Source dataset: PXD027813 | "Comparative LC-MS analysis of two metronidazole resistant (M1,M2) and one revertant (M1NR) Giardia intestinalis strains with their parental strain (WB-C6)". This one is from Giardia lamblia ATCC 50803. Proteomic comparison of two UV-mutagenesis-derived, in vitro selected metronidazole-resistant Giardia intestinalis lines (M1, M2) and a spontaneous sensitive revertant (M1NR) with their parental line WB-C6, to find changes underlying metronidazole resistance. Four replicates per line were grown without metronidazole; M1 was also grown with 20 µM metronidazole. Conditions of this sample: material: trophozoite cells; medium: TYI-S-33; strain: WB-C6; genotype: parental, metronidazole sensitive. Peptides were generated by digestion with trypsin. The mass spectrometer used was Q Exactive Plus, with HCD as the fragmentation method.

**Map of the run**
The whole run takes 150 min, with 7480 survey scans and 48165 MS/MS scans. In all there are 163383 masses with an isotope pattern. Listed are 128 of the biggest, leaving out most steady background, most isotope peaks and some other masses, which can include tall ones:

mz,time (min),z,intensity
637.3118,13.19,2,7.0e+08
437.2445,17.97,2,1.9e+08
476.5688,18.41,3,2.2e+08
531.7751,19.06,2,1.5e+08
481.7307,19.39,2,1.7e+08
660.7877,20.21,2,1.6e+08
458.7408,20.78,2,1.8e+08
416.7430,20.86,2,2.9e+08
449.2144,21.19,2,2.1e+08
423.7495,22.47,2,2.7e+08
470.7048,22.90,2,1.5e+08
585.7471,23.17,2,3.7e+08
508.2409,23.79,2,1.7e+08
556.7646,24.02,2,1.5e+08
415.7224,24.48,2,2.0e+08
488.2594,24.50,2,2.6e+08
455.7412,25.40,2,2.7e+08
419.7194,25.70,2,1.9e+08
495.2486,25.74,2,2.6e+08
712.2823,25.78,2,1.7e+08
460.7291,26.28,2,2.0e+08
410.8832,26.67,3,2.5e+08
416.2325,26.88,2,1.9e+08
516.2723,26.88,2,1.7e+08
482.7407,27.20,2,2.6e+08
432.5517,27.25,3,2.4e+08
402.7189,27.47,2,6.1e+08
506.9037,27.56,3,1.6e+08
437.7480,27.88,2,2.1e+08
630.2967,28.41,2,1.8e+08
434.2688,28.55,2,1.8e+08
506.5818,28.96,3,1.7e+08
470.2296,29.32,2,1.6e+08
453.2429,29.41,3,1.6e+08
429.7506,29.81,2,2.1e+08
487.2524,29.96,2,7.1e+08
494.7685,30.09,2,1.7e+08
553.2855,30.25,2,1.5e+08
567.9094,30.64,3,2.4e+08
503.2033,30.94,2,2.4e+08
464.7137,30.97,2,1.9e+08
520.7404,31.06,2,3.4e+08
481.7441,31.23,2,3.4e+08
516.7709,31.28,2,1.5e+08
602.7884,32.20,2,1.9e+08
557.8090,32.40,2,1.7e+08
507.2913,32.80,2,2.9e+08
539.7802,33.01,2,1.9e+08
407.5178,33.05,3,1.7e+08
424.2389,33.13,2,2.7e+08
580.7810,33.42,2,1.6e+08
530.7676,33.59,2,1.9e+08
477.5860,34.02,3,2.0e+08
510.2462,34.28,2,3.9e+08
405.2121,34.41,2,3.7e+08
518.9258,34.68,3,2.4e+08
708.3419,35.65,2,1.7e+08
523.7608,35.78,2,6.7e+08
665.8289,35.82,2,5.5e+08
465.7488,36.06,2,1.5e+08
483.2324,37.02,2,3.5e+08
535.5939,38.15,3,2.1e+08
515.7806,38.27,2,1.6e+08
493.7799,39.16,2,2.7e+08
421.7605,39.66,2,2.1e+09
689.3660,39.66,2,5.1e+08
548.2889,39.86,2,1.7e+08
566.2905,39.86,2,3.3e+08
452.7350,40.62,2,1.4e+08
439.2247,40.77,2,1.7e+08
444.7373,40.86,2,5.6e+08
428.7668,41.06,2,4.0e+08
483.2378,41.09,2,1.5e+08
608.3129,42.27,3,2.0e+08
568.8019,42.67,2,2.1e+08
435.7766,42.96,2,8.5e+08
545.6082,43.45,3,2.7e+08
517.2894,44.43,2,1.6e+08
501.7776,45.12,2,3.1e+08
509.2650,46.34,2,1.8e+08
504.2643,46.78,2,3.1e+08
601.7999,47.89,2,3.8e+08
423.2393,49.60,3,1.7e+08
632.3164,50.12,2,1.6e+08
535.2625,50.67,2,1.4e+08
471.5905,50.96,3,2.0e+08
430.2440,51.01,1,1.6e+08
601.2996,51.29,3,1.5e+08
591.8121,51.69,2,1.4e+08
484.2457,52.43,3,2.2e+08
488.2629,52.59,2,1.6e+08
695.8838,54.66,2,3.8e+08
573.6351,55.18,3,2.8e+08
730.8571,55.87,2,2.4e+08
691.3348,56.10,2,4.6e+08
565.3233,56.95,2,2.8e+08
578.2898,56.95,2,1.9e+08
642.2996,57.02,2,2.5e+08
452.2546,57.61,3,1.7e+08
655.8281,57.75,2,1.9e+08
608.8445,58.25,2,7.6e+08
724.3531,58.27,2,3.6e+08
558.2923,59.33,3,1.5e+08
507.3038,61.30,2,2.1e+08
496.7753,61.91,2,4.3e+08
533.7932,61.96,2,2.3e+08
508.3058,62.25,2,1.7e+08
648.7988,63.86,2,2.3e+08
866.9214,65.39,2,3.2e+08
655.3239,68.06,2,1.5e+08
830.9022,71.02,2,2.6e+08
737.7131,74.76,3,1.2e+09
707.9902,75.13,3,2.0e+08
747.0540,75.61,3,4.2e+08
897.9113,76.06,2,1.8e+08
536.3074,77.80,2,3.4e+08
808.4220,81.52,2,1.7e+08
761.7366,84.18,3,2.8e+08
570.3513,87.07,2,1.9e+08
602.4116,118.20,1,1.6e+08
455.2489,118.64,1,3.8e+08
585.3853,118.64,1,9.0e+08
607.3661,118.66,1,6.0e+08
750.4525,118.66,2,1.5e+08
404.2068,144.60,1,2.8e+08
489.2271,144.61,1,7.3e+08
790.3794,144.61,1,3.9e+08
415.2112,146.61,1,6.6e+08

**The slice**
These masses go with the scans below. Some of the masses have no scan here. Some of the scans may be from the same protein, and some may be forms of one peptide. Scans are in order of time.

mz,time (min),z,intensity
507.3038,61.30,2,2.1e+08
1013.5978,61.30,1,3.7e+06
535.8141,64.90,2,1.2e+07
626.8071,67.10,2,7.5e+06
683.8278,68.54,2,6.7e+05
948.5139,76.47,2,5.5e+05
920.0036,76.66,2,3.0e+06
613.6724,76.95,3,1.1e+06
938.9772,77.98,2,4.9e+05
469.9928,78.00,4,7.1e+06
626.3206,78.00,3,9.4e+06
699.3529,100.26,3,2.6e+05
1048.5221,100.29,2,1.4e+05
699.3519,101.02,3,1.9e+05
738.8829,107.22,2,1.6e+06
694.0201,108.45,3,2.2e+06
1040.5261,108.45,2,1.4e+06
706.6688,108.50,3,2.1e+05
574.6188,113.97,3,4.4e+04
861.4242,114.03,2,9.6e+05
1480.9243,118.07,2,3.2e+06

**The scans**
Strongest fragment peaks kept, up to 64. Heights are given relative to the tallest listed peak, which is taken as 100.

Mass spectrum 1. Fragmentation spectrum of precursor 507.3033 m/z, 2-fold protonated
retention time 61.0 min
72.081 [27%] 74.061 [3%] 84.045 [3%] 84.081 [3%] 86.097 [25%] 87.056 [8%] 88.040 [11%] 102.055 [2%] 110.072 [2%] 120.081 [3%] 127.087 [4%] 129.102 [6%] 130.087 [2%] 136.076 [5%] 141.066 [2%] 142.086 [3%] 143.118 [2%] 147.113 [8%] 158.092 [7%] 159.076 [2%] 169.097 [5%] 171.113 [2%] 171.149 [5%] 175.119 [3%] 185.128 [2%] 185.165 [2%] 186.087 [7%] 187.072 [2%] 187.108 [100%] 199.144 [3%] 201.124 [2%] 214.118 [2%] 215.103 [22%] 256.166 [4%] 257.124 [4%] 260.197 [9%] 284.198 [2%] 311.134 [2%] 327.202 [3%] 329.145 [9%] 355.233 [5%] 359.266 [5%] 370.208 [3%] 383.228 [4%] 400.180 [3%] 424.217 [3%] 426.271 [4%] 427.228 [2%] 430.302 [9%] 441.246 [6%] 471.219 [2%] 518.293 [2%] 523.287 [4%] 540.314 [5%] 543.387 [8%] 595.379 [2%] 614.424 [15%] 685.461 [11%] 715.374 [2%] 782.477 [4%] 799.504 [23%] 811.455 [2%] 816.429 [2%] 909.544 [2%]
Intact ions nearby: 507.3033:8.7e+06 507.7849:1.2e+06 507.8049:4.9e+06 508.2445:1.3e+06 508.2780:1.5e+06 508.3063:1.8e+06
Proposed sequence: DVNAAIAVIK (very strong)
Source protein: Tubulin alpha chain (GL50803_00103676, A8BPC0)
Matched peaks:
72.081,Imm-V
84.081,Imm-K-NH3
86.097,Imm-L/I
87.056,Imm-N
88.040,a1+
129.102,y1-H2O+
130.087,y1-NH3+
143.118,internal-AV-CO
147.113,y1+
158.092,internal-NA-CO
171.113,internal-AV
185.128,internal-AI
186.087,internal-NA
187.108,a2+
214.118,internal-VN
215.103,b2+
256.166,internal-AAI
257.124,internal-NAA
260.197,y2+
284.198,internal-IAV
311.134,b3-H2O+
327.202,internal-AAIA
329.145,b3+
355.233,internal-AIAV
359.266,y3+
370.208,internal-NAAI
400.180,b4+
430.302,y4+
471.219,b5+
543.387,y5+
614.424,y6+
685.461,y7+
782.477,y8-NH3+
799.504,y8+

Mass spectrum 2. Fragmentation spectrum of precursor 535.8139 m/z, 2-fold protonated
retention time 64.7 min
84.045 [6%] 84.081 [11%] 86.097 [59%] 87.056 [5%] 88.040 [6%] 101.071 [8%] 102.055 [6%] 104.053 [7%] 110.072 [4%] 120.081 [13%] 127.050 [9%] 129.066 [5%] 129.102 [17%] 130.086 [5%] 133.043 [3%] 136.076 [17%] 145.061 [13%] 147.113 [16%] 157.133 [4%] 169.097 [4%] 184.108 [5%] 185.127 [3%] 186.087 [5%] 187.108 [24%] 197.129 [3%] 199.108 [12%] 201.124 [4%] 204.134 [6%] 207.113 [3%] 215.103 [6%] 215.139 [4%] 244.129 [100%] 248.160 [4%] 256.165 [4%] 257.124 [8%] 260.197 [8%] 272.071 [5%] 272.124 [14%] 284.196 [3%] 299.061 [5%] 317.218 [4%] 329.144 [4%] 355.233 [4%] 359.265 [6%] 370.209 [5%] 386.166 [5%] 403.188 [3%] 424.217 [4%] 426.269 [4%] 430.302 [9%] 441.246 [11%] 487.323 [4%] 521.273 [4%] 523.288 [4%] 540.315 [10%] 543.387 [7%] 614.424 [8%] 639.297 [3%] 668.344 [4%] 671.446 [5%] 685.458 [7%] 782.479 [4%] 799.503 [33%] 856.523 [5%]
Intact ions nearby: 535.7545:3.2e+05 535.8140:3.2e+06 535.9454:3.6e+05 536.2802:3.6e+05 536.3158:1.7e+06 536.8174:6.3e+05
Proposed sequence: D[+57.0215]VNAAIAVIK (weak); or [+57.0215]-DVNAAIAVIK (very weak)
Too few site-determining ions to place the modification firmly.
Source protein: Tubulin alpha chain (GL50803_00103676, A8BPC0), if the peptide is right
Matched peaks for the first candidate:
84.081,Imm-K-NH3
86.097,Imm-L/I
87.056,Imm-N
129.102,y1-H2O+
130.086,y1-NH3+
145.061,a1+
147.113,y1+
157.133,internal-AI-CO
185.127,internal-AI
186.087,internal-NA
244.129,a2+
256.165,internal-AAI
257.124,internal-NAA
260.197,y2+
272.124,b2+
284.196,internal-IAV
355.233,internal-AIAV
359.265,y3+
370.209,internal-NAAI
386.166,b3+
430.302,y4+
543.387,y5+
614.424,y6+
685.458,y7+
782.479,y8-NH3+
799.503,y8+

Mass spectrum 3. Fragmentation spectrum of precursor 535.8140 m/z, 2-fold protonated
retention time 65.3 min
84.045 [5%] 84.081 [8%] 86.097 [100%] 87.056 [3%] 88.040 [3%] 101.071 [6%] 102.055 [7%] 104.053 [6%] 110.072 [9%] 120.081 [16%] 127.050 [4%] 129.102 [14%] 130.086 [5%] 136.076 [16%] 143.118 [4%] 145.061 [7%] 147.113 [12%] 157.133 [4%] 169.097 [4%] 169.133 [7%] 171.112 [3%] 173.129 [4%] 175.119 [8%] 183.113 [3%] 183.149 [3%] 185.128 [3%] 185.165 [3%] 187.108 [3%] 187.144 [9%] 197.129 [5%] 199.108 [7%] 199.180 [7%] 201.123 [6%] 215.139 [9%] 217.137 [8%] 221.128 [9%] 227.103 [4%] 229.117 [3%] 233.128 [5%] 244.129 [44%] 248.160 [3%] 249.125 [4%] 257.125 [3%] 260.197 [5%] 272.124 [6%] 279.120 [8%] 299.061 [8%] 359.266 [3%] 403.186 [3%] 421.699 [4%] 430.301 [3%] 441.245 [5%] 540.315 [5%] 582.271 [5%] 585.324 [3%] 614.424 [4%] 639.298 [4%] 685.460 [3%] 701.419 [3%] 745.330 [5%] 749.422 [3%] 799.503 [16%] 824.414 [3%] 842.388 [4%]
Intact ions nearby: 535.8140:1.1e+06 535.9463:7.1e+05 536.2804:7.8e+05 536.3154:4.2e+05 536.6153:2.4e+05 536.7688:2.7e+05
Proposed sequence: [+57.0215]-DVNAAIAVIK (weak); or D[+57.0215]VNAAIAVIK (very weak)
Too few site-determining ions to place the modification firmly.
Source protein: Tubulin alpha chain (GL50803_00103676, A8BPC0), if the peptide is right
Matched peaks for the first candidate:
84.081,Imm-K-NH3
86.097,Imm-L/I
87.056,Imm-N
88.040,Imm-D
129.102,y1-H2O+
130.086,y1-NH3+
143.118,internal-AV-CO
145.061,a1+
147.113,y1+
157.133,internal-AI-CO
171.112,internal-AV
185.128,internal-AI
244.129,a2+
257.125,internal-NAA
260.197,y2+
272.124,b2+
359.266,y3+
430.301,y4+
614.424,y6+
685.460,y7+
799.503,y8+

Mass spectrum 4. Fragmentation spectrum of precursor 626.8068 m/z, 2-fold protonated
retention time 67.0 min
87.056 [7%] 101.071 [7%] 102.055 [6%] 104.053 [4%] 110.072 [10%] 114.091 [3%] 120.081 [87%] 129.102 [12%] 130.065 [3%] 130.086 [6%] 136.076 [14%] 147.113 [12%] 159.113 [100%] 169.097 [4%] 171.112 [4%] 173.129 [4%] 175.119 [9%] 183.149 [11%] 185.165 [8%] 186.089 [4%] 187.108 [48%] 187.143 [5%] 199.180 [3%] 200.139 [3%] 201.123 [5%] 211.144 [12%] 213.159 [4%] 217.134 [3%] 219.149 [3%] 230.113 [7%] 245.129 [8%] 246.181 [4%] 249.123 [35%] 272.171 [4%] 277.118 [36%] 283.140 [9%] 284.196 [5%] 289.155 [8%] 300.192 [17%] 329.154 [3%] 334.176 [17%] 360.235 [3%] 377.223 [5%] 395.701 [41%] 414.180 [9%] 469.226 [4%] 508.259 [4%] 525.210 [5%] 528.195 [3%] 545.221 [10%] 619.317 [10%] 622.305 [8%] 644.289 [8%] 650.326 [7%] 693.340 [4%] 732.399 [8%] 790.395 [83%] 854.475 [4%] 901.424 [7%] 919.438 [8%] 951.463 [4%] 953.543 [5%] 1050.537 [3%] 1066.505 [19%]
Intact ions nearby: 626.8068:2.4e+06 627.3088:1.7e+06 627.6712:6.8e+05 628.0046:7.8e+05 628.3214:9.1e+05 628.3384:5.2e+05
Proposed sequence: SVFEPANMMVK (very strong)
Source protein: Tubulin alpha chain (GL50803_00103676, A8BPC0)
Matched peaks:
87.056,Imm-N
102.055,Imm-E
104.053,Imm-M
120.081,Imm-F
129.102,y1-H2O+
130.086,y1-NH3+
147.113,y1+
159.113,a2+
169.097,b2-H2O+
186.089,internal-AN
187.108,b2+
246.181,y2+
249.123,internal-FE-CO
277.118,internal-FE
283.140,internal-PAN
334.176,b3+
377.223,y3+
395.701,y7++
414.180,internal-PANM
508.259,y4+
545.221,internal-PANMM
622.305,y5+
644.289,internal-PANMMV
693.340,y6+
790.395,y7+
901.424,y8-H2O+
919.438,y8+
1066.505,y9+

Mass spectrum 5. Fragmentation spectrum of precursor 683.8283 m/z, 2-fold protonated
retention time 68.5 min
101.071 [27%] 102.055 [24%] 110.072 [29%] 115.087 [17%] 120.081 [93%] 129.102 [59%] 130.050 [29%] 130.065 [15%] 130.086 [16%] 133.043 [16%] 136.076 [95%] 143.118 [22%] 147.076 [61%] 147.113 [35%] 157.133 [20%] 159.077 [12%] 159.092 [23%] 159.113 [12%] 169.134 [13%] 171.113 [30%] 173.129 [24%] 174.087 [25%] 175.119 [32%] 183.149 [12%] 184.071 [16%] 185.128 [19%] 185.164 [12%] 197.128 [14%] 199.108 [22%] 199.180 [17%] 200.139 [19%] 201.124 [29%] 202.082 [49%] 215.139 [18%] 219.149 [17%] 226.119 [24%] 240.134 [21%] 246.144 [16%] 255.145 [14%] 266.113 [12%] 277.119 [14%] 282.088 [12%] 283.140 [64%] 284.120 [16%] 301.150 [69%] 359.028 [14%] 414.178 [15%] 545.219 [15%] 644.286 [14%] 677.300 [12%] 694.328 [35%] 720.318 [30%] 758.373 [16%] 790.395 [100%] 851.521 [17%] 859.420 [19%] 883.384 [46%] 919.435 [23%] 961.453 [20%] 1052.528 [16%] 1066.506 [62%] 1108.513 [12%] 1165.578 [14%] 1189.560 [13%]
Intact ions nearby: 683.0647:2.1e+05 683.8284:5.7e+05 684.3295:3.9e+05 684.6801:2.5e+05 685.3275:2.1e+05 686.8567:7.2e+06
Relative to scan 4, the neutral mass is about 114.04 Da heavier. Shared peaks include scan 4's y1+, y7+, y8+ and y9+. Moved by the same mass: that scan's b2+ to 301.150 (b3+ here).
Proposed sequence: NSVFEPANMMVK (strong)
Source protein: Tubulin alpha chain (GL50803_00103676, A8BPC0)
Matched peaks:
102.055,Imm-E
120.081,Imm-F
129.102,y1-H2O+
130.086,y1-NH3+
147.113,y1+
174.087,a2+
184.071,b2-H2O+
202.082,b2+
283.140,b3-H2O+
301.150,b3+
414.178,internal-PANM
545.219,internal-PANMM
644.286,internal-PANMMV
790.395,y7+
919.435,y8+
1066.506,y9+
1165.578,y10+

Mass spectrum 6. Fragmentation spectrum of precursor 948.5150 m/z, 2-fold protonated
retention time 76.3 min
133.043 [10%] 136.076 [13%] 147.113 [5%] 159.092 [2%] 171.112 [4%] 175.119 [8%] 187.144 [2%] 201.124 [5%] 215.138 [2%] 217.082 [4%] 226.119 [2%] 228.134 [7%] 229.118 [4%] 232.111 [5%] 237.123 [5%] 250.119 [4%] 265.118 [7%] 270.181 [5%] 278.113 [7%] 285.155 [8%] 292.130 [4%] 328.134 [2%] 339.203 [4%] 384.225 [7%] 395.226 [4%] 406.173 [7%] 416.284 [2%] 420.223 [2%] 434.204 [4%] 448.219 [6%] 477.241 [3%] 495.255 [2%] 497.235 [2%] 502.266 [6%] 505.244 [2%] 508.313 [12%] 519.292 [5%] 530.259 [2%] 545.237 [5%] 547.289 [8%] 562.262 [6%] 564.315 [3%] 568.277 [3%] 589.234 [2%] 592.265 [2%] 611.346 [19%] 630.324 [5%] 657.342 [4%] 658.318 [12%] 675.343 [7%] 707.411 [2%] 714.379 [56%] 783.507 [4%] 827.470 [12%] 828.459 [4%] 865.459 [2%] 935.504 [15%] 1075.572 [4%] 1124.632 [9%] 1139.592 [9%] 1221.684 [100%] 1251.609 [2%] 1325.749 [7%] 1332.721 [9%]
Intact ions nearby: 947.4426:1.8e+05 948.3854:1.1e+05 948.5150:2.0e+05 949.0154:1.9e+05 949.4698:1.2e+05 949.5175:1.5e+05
Proposed sequence: VGINYQPPTVIPGGD[+57.0215]LAK (very weak)
Source protein: Tubulin alpha chain (GL50803_00103676, A8BPC0), if the peptide is right
Matched peaks:
136.076,Imm-Y
147.113,y1+
171.112,internal-GI
201.124,y2-NH3+
226.119,internal-QP
228.134,internal-IN
250.119,internal-NY-CO
270.181,b3+
278.113,internal-NY
285.155,internal-GIN
292.130,internal-YQ
384.225,b4+
406.173,internal-NYQ
448.219,internal-GINY
497.235,internal-PGGD[+57.0215]L
508.313,internal-PPTVI
519.292,a5+
530.259,b5-NH3+
547.289,b5+
568.277,internal-PGGD[+57.0215]LA
611.346,y12++
657.342,b6-H2O+
658.318,b6-NH3+
675.343,b6+
714.379,y7+
827.470,y8+
1124.632,y11+
1221.684,y12+
1332.721,y13-NH3+

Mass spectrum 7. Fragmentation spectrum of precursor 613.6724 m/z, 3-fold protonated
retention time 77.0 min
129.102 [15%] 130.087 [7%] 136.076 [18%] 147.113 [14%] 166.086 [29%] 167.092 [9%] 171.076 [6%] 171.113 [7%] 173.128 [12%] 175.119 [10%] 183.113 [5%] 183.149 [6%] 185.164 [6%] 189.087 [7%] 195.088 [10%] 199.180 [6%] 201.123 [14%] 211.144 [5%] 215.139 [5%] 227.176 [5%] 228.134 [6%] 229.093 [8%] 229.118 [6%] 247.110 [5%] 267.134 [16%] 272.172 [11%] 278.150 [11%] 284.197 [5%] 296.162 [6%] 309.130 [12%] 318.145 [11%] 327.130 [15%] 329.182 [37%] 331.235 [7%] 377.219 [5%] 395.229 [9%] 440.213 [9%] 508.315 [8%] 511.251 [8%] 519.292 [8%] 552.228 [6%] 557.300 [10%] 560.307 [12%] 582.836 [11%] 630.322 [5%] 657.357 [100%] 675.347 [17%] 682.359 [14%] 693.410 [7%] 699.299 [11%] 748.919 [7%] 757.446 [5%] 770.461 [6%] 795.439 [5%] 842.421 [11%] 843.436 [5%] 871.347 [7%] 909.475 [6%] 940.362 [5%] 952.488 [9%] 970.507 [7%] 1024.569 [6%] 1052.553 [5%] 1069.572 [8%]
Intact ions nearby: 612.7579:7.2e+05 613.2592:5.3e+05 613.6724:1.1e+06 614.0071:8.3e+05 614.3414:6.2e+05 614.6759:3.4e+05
Proposed sequence: VGINYQPPTVIPGGDLAK (strong)
Source protein: Tubulin alpha chain (GL50803_00103676, A8BPC0)
Matched peaks:
129.102,a2+
130.087,y1-NH3+
136.076,Imm-Y
147.113,y1+
171.113,internal-GI
183.149,internal-IP-CO
201.123,y2-NH3+
211.144,internal-IP
228.134,internal-IN
229.118,internal-DL
278.150,internal-PPT-H2O
296.162,internal-PPT
327.130,internal-PGGD
329.182,y7++
331.235,y3+
395.229,internal-PPTV
440.213,internal-PGGDL
508.315,internal-PPTVI
511.251,internal-PGGDLA
560.307,y6+
582.836,y12++
657.357,y7+
675.347,b6+
952.488,b9-H2O+
970.507,b9+
1052.553,b10-NH3+
1069.572,b10+

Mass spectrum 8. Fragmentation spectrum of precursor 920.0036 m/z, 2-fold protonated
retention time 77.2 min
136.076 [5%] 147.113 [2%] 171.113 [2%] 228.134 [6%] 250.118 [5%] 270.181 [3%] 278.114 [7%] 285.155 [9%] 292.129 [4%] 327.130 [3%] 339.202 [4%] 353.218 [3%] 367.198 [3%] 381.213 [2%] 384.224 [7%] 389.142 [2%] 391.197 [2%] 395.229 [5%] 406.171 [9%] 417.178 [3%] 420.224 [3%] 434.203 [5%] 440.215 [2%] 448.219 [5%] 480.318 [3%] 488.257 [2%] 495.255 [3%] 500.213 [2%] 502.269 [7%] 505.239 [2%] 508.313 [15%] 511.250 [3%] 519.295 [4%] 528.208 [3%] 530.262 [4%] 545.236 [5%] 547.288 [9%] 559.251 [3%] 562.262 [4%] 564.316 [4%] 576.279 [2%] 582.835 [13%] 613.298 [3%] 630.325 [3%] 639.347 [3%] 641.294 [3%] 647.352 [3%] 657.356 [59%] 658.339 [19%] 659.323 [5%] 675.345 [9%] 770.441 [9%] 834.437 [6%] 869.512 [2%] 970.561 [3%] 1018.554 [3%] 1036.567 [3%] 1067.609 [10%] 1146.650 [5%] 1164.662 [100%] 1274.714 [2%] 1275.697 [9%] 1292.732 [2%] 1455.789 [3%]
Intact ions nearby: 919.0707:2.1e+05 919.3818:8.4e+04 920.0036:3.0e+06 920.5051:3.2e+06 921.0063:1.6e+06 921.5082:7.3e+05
The same neutral mass as scan 7, at another charge and at about the same time. Recurring here: that scan's b6+, y1+, y7+ and y12++.
Proposed sequence: VGINYQPPTVIPGGDLAK (very strong)
Source protein: Tubulin alpha chain (GL50803_00103676, A8BPC0)
Matched peaks:
136.076,Imm-Y
147.113,y1+
171.113,internal-GI
228.134,internal-IN
250.118,internal-NY-CO
270.181,b3+
278.114,internal-NY
285.155,internal-GIN
292.129,internal-YQ
327.130,internal-PGGD
367.198,b4-NH3+
384.224,b4+
391.197,internal-INY
395.229,internal-PPTV
406.171,internal-NYQ
440.215,internal-PGGDL
448.219,internal-GINY
508.313,internal-PPTVI
511.250,internal-PGGDLA
519.295,a5+
530.262,b5-NH3+
547.288,b5+
582.835,y12++
639.347,y7-H2O+
647.352,a6+
657.356,y7+
675.345,b6+
770.441,y8+
869.512,y9+
970.561,y10+
1067.609,y11+
1146.650,y12-H2O+
1164.662,y12+
1274.714,y13-H2O+
1275.697,y13-NH3+
1292.732,y13+
1455.789,y14+

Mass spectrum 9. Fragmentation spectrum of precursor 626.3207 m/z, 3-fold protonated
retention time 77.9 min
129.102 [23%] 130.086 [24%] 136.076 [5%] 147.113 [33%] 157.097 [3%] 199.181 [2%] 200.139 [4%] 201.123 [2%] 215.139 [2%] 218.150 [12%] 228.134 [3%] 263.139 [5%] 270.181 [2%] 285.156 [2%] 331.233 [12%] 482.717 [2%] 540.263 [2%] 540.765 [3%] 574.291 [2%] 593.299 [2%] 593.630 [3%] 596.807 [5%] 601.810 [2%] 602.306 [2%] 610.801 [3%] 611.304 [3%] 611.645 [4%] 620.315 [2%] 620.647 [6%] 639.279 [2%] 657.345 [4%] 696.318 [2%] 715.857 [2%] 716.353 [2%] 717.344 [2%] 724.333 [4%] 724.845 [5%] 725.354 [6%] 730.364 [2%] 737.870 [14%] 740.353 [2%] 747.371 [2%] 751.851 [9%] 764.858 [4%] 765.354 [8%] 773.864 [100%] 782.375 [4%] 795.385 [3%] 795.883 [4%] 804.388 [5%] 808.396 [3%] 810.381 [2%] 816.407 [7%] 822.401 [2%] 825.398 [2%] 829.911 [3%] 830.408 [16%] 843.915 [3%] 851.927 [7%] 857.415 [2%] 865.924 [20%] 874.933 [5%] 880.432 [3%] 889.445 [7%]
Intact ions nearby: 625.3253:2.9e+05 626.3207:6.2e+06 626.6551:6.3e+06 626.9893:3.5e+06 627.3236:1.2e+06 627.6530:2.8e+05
Relative to scan 7, the neutral mass is about 37.94 Da heavier. Recurring here: that scan's y1+ and y3+. Moved by the same mass, divided by the ion's charge: that scan's y12++ to 601.810.
Proposed sequence: VGINYQPPTVIPGGDLAK and a calcium ion in place of two protons (+37.947 Da), position not fixed by the fragments (strong)
Source protein: Tubulin alpha chain (GL50803_00103676, A8BPC0)
Matched peaks:
129.102,a2+
130.086,y1-NH3+
136.076,Imm-Y
147.113,y1+
157.097,b2+
200.139,y2-H2O+
201.123,y2-NH3+
218.150,y2+
270.181,b3+
285.156,internal-GIN
331.233,y3+
574.291,y16+++
593.299,y12-NH3++
601.810,y12++
602.306,y12++ isotope
620.315,precursor-H2O+++
620.647,precursor-NH3+++
747.371,y14++
795.385,y15-H2O++
795.883,y15-NH3++
804.388,y15++
808.396,y8+
851.927,y16-H2O++
880.432,y17-H2O++
889.445,y17++

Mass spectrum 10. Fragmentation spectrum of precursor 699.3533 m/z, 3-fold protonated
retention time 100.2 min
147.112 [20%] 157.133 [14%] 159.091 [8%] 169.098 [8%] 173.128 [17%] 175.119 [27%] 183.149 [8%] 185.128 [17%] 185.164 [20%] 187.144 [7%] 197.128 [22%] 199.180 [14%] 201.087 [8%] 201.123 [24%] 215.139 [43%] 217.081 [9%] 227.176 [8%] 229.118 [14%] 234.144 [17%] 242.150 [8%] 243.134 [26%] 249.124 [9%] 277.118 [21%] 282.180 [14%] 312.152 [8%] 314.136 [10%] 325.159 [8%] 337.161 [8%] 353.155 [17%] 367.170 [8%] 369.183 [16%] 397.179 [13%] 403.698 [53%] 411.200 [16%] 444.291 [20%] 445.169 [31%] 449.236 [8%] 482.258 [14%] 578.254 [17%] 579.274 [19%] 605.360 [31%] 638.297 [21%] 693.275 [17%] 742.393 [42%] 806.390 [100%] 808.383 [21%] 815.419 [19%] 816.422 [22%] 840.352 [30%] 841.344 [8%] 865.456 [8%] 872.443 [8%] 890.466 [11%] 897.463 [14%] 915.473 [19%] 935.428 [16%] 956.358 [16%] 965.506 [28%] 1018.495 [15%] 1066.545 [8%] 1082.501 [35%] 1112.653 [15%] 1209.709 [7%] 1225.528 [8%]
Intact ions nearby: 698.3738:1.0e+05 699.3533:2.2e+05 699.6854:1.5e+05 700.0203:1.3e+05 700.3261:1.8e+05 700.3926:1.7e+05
Proposed sequence: LSVAELTNSVFEPANMM[+15.9949]VK (weak); or LSVAELTNSVFEPANM[+15.9949]MVK (weak)
Too few site-determining ions to place the modification firmly.
Source protein: Tubulin alpha chain (GL50803_00103676, A8BPC0)
Matched peaks for the first candidate:
147.112,y1+
173.128,a2+
201.123,b2+
282.180,b3-H2O+
403.698,y7++
482.258,b5-H2O+
638.297,y5+
742.393,y7-CH4SO+
806.390,y7+
897.463,b9-H2O+
915.473,b9+
935.428,y8+
1018.495,y9-CH4SO+
1082.501,y9+

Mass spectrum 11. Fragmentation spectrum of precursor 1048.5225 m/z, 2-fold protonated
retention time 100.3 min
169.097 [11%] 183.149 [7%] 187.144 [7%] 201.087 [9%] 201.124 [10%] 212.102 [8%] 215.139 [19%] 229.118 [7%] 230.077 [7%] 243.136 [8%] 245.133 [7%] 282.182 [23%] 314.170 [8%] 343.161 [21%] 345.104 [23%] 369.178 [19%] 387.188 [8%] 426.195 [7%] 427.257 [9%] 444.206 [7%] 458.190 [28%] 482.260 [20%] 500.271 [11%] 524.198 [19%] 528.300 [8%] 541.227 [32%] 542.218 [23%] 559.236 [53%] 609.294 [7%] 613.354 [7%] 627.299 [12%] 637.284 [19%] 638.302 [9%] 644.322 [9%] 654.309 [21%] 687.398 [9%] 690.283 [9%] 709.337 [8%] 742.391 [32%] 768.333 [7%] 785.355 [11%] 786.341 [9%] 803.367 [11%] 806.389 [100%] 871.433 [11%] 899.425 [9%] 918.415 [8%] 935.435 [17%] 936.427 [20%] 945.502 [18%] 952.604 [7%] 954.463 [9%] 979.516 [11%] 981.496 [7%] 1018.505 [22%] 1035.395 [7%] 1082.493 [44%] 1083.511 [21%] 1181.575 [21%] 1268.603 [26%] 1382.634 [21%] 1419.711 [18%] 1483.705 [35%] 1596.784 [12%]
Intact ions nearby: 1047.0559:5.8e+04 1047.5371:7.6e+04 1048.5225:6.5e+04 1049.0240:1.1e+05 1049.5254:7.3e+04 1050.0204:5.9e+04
Proposed sequence: LSVAELTNSVFEPANMM[+15.9949]VK (weak); or LSVAELTNSVFEPANM[+15.9949]MVK (weak)
Too few site-determining ions to place the modification firmly.
Source protein: Tubulin alpha chain (GL50803_00103676, A8BPC0)
Matched peaks for the first candidate:
201.124,b2+
282.182,b3-H2O+
314.170,internal-AEL
387.188,internal-SVAE
482.260,b5-H2O+
500.271,b5+
613.354,b6+
638.302,y5+
709.337,y6+
742.391,y7-CH4SO+
806.389,y7+
871.433,y8-CH4SO+
918.415,y8-NH3+
935.435,y8+
1018.505,y9-CH4SO+
1082.493,y9+
1181.575,y10+
1268.603,y11+
1382.634,y12+
1483.705,y13+
1596.784,y14+

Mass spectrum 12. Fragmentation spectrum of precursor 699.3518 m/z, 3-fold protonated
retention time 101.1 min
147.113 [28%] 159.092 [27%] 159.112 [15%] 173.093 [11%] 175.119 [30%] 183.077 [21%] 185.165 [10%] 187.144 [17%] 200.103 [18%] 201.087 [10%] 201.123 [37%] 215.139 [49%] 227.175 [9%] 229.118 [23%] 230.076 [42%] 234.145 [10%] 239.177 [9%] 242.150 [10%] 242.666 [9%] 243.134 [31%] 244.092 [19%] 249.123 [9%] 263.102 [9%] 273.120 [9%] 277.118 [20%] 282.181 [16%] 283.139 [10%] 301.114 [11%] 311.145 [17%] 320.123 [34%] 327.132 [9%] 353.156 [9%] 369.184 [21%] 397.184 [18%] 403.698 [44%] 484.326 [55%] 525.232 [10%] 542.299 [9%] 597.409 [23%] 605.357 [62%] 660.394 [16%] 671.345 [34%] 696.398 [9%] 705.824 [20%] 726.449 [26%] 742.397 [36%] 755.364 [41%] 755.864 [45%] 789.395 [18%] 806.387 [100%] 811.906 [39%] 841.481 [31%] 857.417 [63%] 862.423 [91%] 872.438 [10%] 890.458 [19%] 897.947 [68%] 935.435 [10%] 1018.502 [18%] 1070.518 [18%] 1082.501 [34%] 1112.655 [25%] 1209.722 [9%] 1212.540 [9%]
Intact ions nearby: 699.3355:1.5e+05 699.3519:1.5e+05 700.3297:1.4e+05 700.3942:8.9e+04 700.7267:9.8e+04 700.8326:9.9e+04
Proposed sequence: LSVAELTNSVFEPANM[+15.9949]MVK (weak); or LSVAELTNSVFEPANMM[+15.9949]VK (weak)
Too few site-determining ions to place the modification firmly.
Source protein: Tubulin alpha chain (GL50803_00103676, A8BPC0)
Matched peaks for the first candidate:
147.113,y1+
201.123,b2+
282.181,b3-H2O+
403.698,y7++
696.398,b7-H2O+
806.387,y7+
935.435,y8+
1018.502,y9-CH4SO+
1082.501,y9+

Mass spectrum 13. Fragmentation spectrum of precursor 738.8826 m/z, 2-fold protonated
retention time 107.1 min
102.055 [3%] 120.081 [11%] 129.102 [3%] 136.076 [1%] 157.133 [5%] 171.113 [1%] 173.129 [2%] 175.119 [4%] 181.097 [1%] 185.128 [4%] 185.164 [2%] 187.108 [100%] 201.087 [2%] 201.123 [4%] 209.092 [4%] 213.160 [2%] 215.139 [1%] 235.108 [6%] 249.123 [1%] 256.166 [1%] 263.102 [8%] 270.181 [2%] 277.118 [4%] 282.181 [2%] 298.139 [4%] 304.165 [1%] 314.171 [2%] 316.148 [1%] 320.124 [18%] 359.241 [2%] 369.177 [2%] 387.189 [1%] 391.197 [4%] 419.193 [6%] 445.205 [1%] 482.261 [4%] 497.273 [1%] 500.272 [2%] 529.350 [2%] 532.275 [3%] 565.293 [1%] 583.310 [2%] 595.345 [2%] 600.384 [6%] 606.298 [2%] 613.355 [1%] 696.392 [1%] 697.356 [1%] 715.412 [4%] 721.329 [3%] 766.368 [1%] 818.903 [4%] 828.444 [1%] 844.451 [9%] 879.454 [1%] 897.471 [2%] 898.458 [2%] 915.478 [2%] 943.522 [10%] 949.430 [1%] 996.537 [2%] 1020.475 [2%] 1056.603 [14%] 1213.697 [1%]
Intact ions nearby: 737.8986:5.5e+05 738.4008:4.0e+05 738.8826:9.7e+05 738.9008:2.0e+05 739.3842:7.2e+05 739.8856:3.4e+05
Proposed sequence: LSVAELTNSVFEPA (very strong)
Source protein: Tubulin alpha chain (GL50803_00103676, A8BPC0)
Matched peaks:
102.055,Imm-E
120.081,Imm-F
171.113,internal-VA
173.129,a2+
187.108,y2+
201.087,internal-AE
201.123,b2+
215.139,internal-LT
249.123,internal-FE-CO
277.118,internal-FE
282.181,b3-H2O+
298.139,y3-H2O+
314.171,internal-AEL
316.148,y3+
387.189,internal-SVAE
445.205,y4-H2O+
482.261,b5-H2O+
500.272,b5+
595.345,b6-H2O+
613.355,b6+
696.392,b7-H2O+
828.444,b8+
897.471,b9-H2O+
898.458,b9-NH3+
915.478,b9+
996.537,b10-H2O+

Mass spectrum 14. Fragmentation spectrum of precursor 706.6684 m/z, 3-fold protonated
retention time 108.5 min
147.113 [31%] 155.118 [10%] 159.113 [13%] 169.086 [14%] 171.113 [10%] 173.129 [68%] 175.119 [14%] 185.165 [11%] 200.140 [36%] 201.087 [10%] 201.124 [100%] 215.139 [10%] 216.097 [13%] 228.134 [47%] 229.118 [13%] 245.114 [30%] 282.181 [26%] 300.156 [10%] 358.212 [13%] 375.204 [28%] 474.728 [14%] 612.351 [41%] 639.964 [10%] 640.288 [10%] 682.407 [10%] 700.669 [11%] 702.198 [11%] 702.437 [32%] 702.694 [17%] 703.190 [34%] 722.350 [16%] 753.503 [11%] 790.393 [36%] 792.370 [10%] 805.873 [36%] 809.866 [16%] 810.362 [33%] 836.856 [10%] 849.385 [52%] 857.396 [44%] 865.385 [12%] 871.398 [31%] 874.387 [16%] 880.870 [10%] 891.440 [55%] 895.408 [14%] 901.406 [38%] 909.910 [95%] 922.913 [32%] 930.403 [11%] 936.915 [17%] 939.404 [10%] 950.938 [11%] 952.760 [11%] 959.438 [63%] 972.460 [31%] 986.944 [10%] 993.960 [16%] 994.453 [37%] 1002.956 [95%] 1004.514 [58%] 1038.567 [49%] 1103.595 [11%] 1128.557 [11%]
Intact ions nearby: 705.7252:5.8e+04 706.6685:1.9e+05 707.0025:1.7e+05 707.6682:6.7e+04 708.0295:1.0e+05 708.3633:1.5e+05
Proposed sequence: LSVAELTNSVFEPANMMVK with a calcium ion in place of two protons (+37.947 Da); the site is not settled (weak)
Source protein: Tubulin alpha chain (GL50803_00103676, A8BPC0), if the peptide is right
Matched peaks:
147.113,y1+
173.129,a2+
201.124,b2+
282.181,b3-H2O+
300.156,internal-VAE
639.964,y17+++
700.669,precursor-H2O+++
790.393,y7+
809.866,y14++
865.385,y15-H2O++
874.387,y15++
909.910,y16++
950.938,y17-NH3++
959.438,y17++
993.960,y18-H2O++
994.453,y18-NH3++
1002.956,y18++

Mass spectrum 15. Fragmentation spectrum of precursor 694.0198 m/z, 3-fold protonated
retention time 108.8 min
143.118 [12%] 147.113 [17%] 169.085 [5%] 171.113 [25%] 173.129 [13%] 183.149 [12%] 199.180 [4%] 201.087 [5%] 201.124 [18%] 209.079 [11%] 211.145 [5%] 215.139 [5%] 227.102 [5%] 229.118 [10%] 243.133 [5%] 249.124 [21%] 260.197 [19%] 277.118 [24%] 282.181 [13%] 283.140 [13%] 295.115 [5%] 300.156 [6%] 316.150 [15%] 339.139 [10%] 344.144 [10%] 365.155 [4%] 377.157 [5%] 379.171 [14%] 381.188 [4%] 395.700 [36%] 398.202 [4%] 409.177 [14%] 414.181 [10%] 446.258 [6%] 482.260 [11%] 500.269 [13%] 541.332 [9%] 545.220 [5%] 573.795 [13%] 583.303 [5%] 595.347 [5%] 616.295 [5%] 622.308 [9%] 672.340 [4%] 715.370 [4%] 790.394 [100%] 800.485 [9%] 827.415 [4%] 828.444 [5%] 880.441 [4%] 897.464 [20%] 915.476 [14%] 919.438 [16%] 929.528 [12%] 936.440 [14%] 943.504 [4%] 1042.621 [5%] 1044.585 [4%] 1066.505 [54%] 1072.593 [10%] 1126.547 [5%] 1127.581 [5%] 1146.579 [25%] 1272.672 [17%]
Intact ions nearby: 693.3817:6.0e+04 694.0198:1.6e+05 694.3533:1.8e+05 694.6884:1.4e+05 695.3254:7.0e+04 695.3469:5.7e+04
Relative to scan 13, this peptide measures about 603.29 Da heavier. Shared peaks include that scan's b2+, b5+, b8+ and b9+. Moved by the same mass: scan 13's y2+ to 790.394 (y7+ here), y3+ to 919.438 (y8+ here).
Proposed sequence: LSVAELTNSVFEPANMMVK (very strong)
Source protein: Tubulin alpha chain (GL50803_00103676, A8BPC0)
Matched peaks:
143.118,internal-VA-CO
147.113,y1+
171.113,internal-VA
173.129,a2+
201.087,internal-AE
201.124,b2+
215.139,internal-LT
227.102,internal-EP
243.133,internal-EL
249.124,internal-FE-CO
277.118,internal-FE
282.181,b3-H2O+
283.140,internal-PAN
300.156,internal-VAE
395.700,y7++
414.181,internal-PANM
482.260,b5-H2O+
500.269,b5+
545.220,internal-PANMM
595.347,b6-H2O+
622.308,y5+
790.394,y7+
828.444,b8+
897.464,b9-H2O+
915.476,b9+
919.438,y8+
1066.505,y9+

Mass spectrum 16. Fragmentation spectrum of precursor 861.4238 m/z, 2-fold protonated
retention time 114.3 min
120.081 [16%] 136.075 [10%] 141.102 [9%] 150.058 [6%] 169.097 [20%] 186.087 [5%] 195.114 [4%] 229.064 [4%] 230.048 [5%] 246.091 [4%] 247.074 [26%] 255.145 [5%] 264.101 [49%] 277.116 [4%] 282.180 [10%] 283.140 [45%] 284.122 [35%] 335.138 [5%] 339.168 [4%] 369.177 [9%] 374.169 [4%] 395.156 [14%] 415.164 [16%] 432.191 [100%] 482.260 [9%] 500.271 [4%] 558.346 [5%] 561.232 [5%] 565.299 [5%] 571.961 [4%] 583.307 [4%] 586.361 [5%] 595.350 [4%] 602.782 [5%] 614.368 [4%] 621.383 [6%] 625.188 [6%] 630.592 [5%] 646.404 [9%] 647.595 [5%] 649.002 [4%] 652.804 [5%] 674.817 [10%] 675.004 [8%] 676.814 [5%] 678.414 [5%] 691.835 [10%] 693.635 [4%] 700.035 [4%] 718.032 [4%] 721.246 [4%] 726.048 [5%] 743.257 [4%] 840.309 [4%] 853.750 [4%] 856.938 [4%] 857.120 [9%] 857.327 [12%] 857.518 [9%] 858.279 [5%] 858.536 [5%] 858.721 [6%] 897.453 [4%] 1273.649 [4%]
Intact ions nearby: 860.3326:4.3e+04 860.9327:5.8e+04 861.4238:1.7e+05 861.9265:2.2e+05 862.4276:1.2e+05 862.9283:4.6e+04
Relative to scan 13, this peptide measures about 245.08 Da heavier. Recurring here: that scan's b5+. Shifted by that mass: that scan's y2+ to 432.191 (y4+ here), y3+ to 561.232 (y5+ here).
Proposed sequence: LSVAELTNSVFEPANM (strong)
Source protein: Tubulin alpha chain (GL50803_00103676, A8BPC0)
Matched peaks:
120.081,Imm-F
141.102,internal-PA-CO
150.058,y1+
169.097,internal-PA
186.087,internal-AN
246.091,y2-H2O+
247.074,y2-NH3+
264.101,y2+
277.116,internal-FE
282.180,b3-H2O+
283.140,internal-PAN
335.138,y3+
374.169,internal-FEP
415.164,y4-NH3+
432.191,y4+
482.260,b5-H2O+
500.271,b5+
561.232,y5+
595.350,b6-H2O+

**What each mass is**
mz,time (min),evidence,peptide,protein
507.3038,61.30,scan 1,DVNAAIAVIK,Tubulin alpha chain (A8BPC0)
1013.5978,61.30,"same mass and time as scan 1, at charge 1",DVNAAIAVIK,Tubulin alpha chain (A8BPC0)
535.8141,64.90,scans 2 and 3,[+57.0215]-DVNAAIAVIK (only a guess),"Tubulin alpha chain (A8BPC0), if the peptide is right"
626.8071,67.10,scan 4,SVFEPANMMVK,Tubulin alpha chain (A8BPC0)
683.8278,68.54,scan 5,NSVFEPANMMVK,Tubulin alpha chain (A8BPC0)
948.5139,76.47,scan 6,VGINYQPPTVIPGGD[+57.0215]LAK (only a guess),"Tubulin alpha chain (A8BPC0), if the peptide is right"
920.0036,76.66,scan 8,VGINYQPPTVIPGGDLAK,Tubulin alpha chain (A8BPC0)
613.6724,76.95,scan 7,VGINYQPPTVIPGGDLAK,Tubulin alpha chain (A8BPC0)
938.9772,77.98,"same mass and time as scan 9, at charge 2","VGINYQPPTVIPGGDLAK and a calcium ion in place of two protons (+37.947 Da), position not fixed by the fragments",Tubulin alpha chain (A8BPC0)
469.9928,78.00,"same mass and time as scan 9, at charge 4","VGINYQPPTVIPGGDLAK, carrying a calcium ion in place of two protons (+37.947 Da) at an undetermined site",Tubulin alpha chain (A8BPC0)
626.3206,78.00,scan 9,VGINYQPPTVIPGGDLAK with a calcium ion in place of two protons (+37.947 Da) (unlocalised),Tubulin alpha chain (A8BPC0)
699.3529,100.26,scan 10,LSVAELTNSVFEPANMM[+15.9949]VK (site uncertain),Tubulin alpha chain (A8BPC0)
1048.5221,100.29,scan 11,LSVAELTNSVFEPANMM[+15.9949]VK (site uncertain),Tubulin alpha chain (A8BPC0)
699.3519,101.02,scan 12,LSVAELTNSVFEPANM[+15.9949]MVK (site uncertain),Tubulin alpha chain (A8BPC0)
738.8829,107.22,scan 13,LSVAELTNSVFEPA,Tubulin alpha chain (A8BPC0)
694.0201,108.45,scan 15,LSVAELTNSVFEPANMMVK,Tubulin alpha chain (A8BPC0)
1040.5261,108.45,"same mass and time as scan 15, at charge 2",LSVAELTNSVFEPANMMVK,Tubulin alpha chain (A8BPC0)
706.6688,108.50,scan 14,LSVAELTNSVFEPANMMVK with a calcium ion in place of two protons (+37.947 Da) (unlocalised) (only a guess),"Tubulin alpha chain (A8BPC0), if the peptide is right"
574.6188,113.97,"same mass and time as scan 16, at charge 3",LSVAELTNSVFEPANM,Tubulin alpha chain (A8BPC0)
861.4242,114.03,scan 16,LSVAELTNSVFEPANM,Tubulin alpha chain (A8BPC0)
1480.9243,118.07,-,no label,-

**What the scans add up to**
- Scans 1, 4, 5, 7, 8, 9, 10, 11, 12, 13, 15 and 16: 7 peptides of Tubulin alpha chain (GL50803_00103676, A8BPC0). These scans cover residues 286-304, 327-336 and 353-370 of its 454 residues. Scans 2, 3, 6 and 14 may belong here too.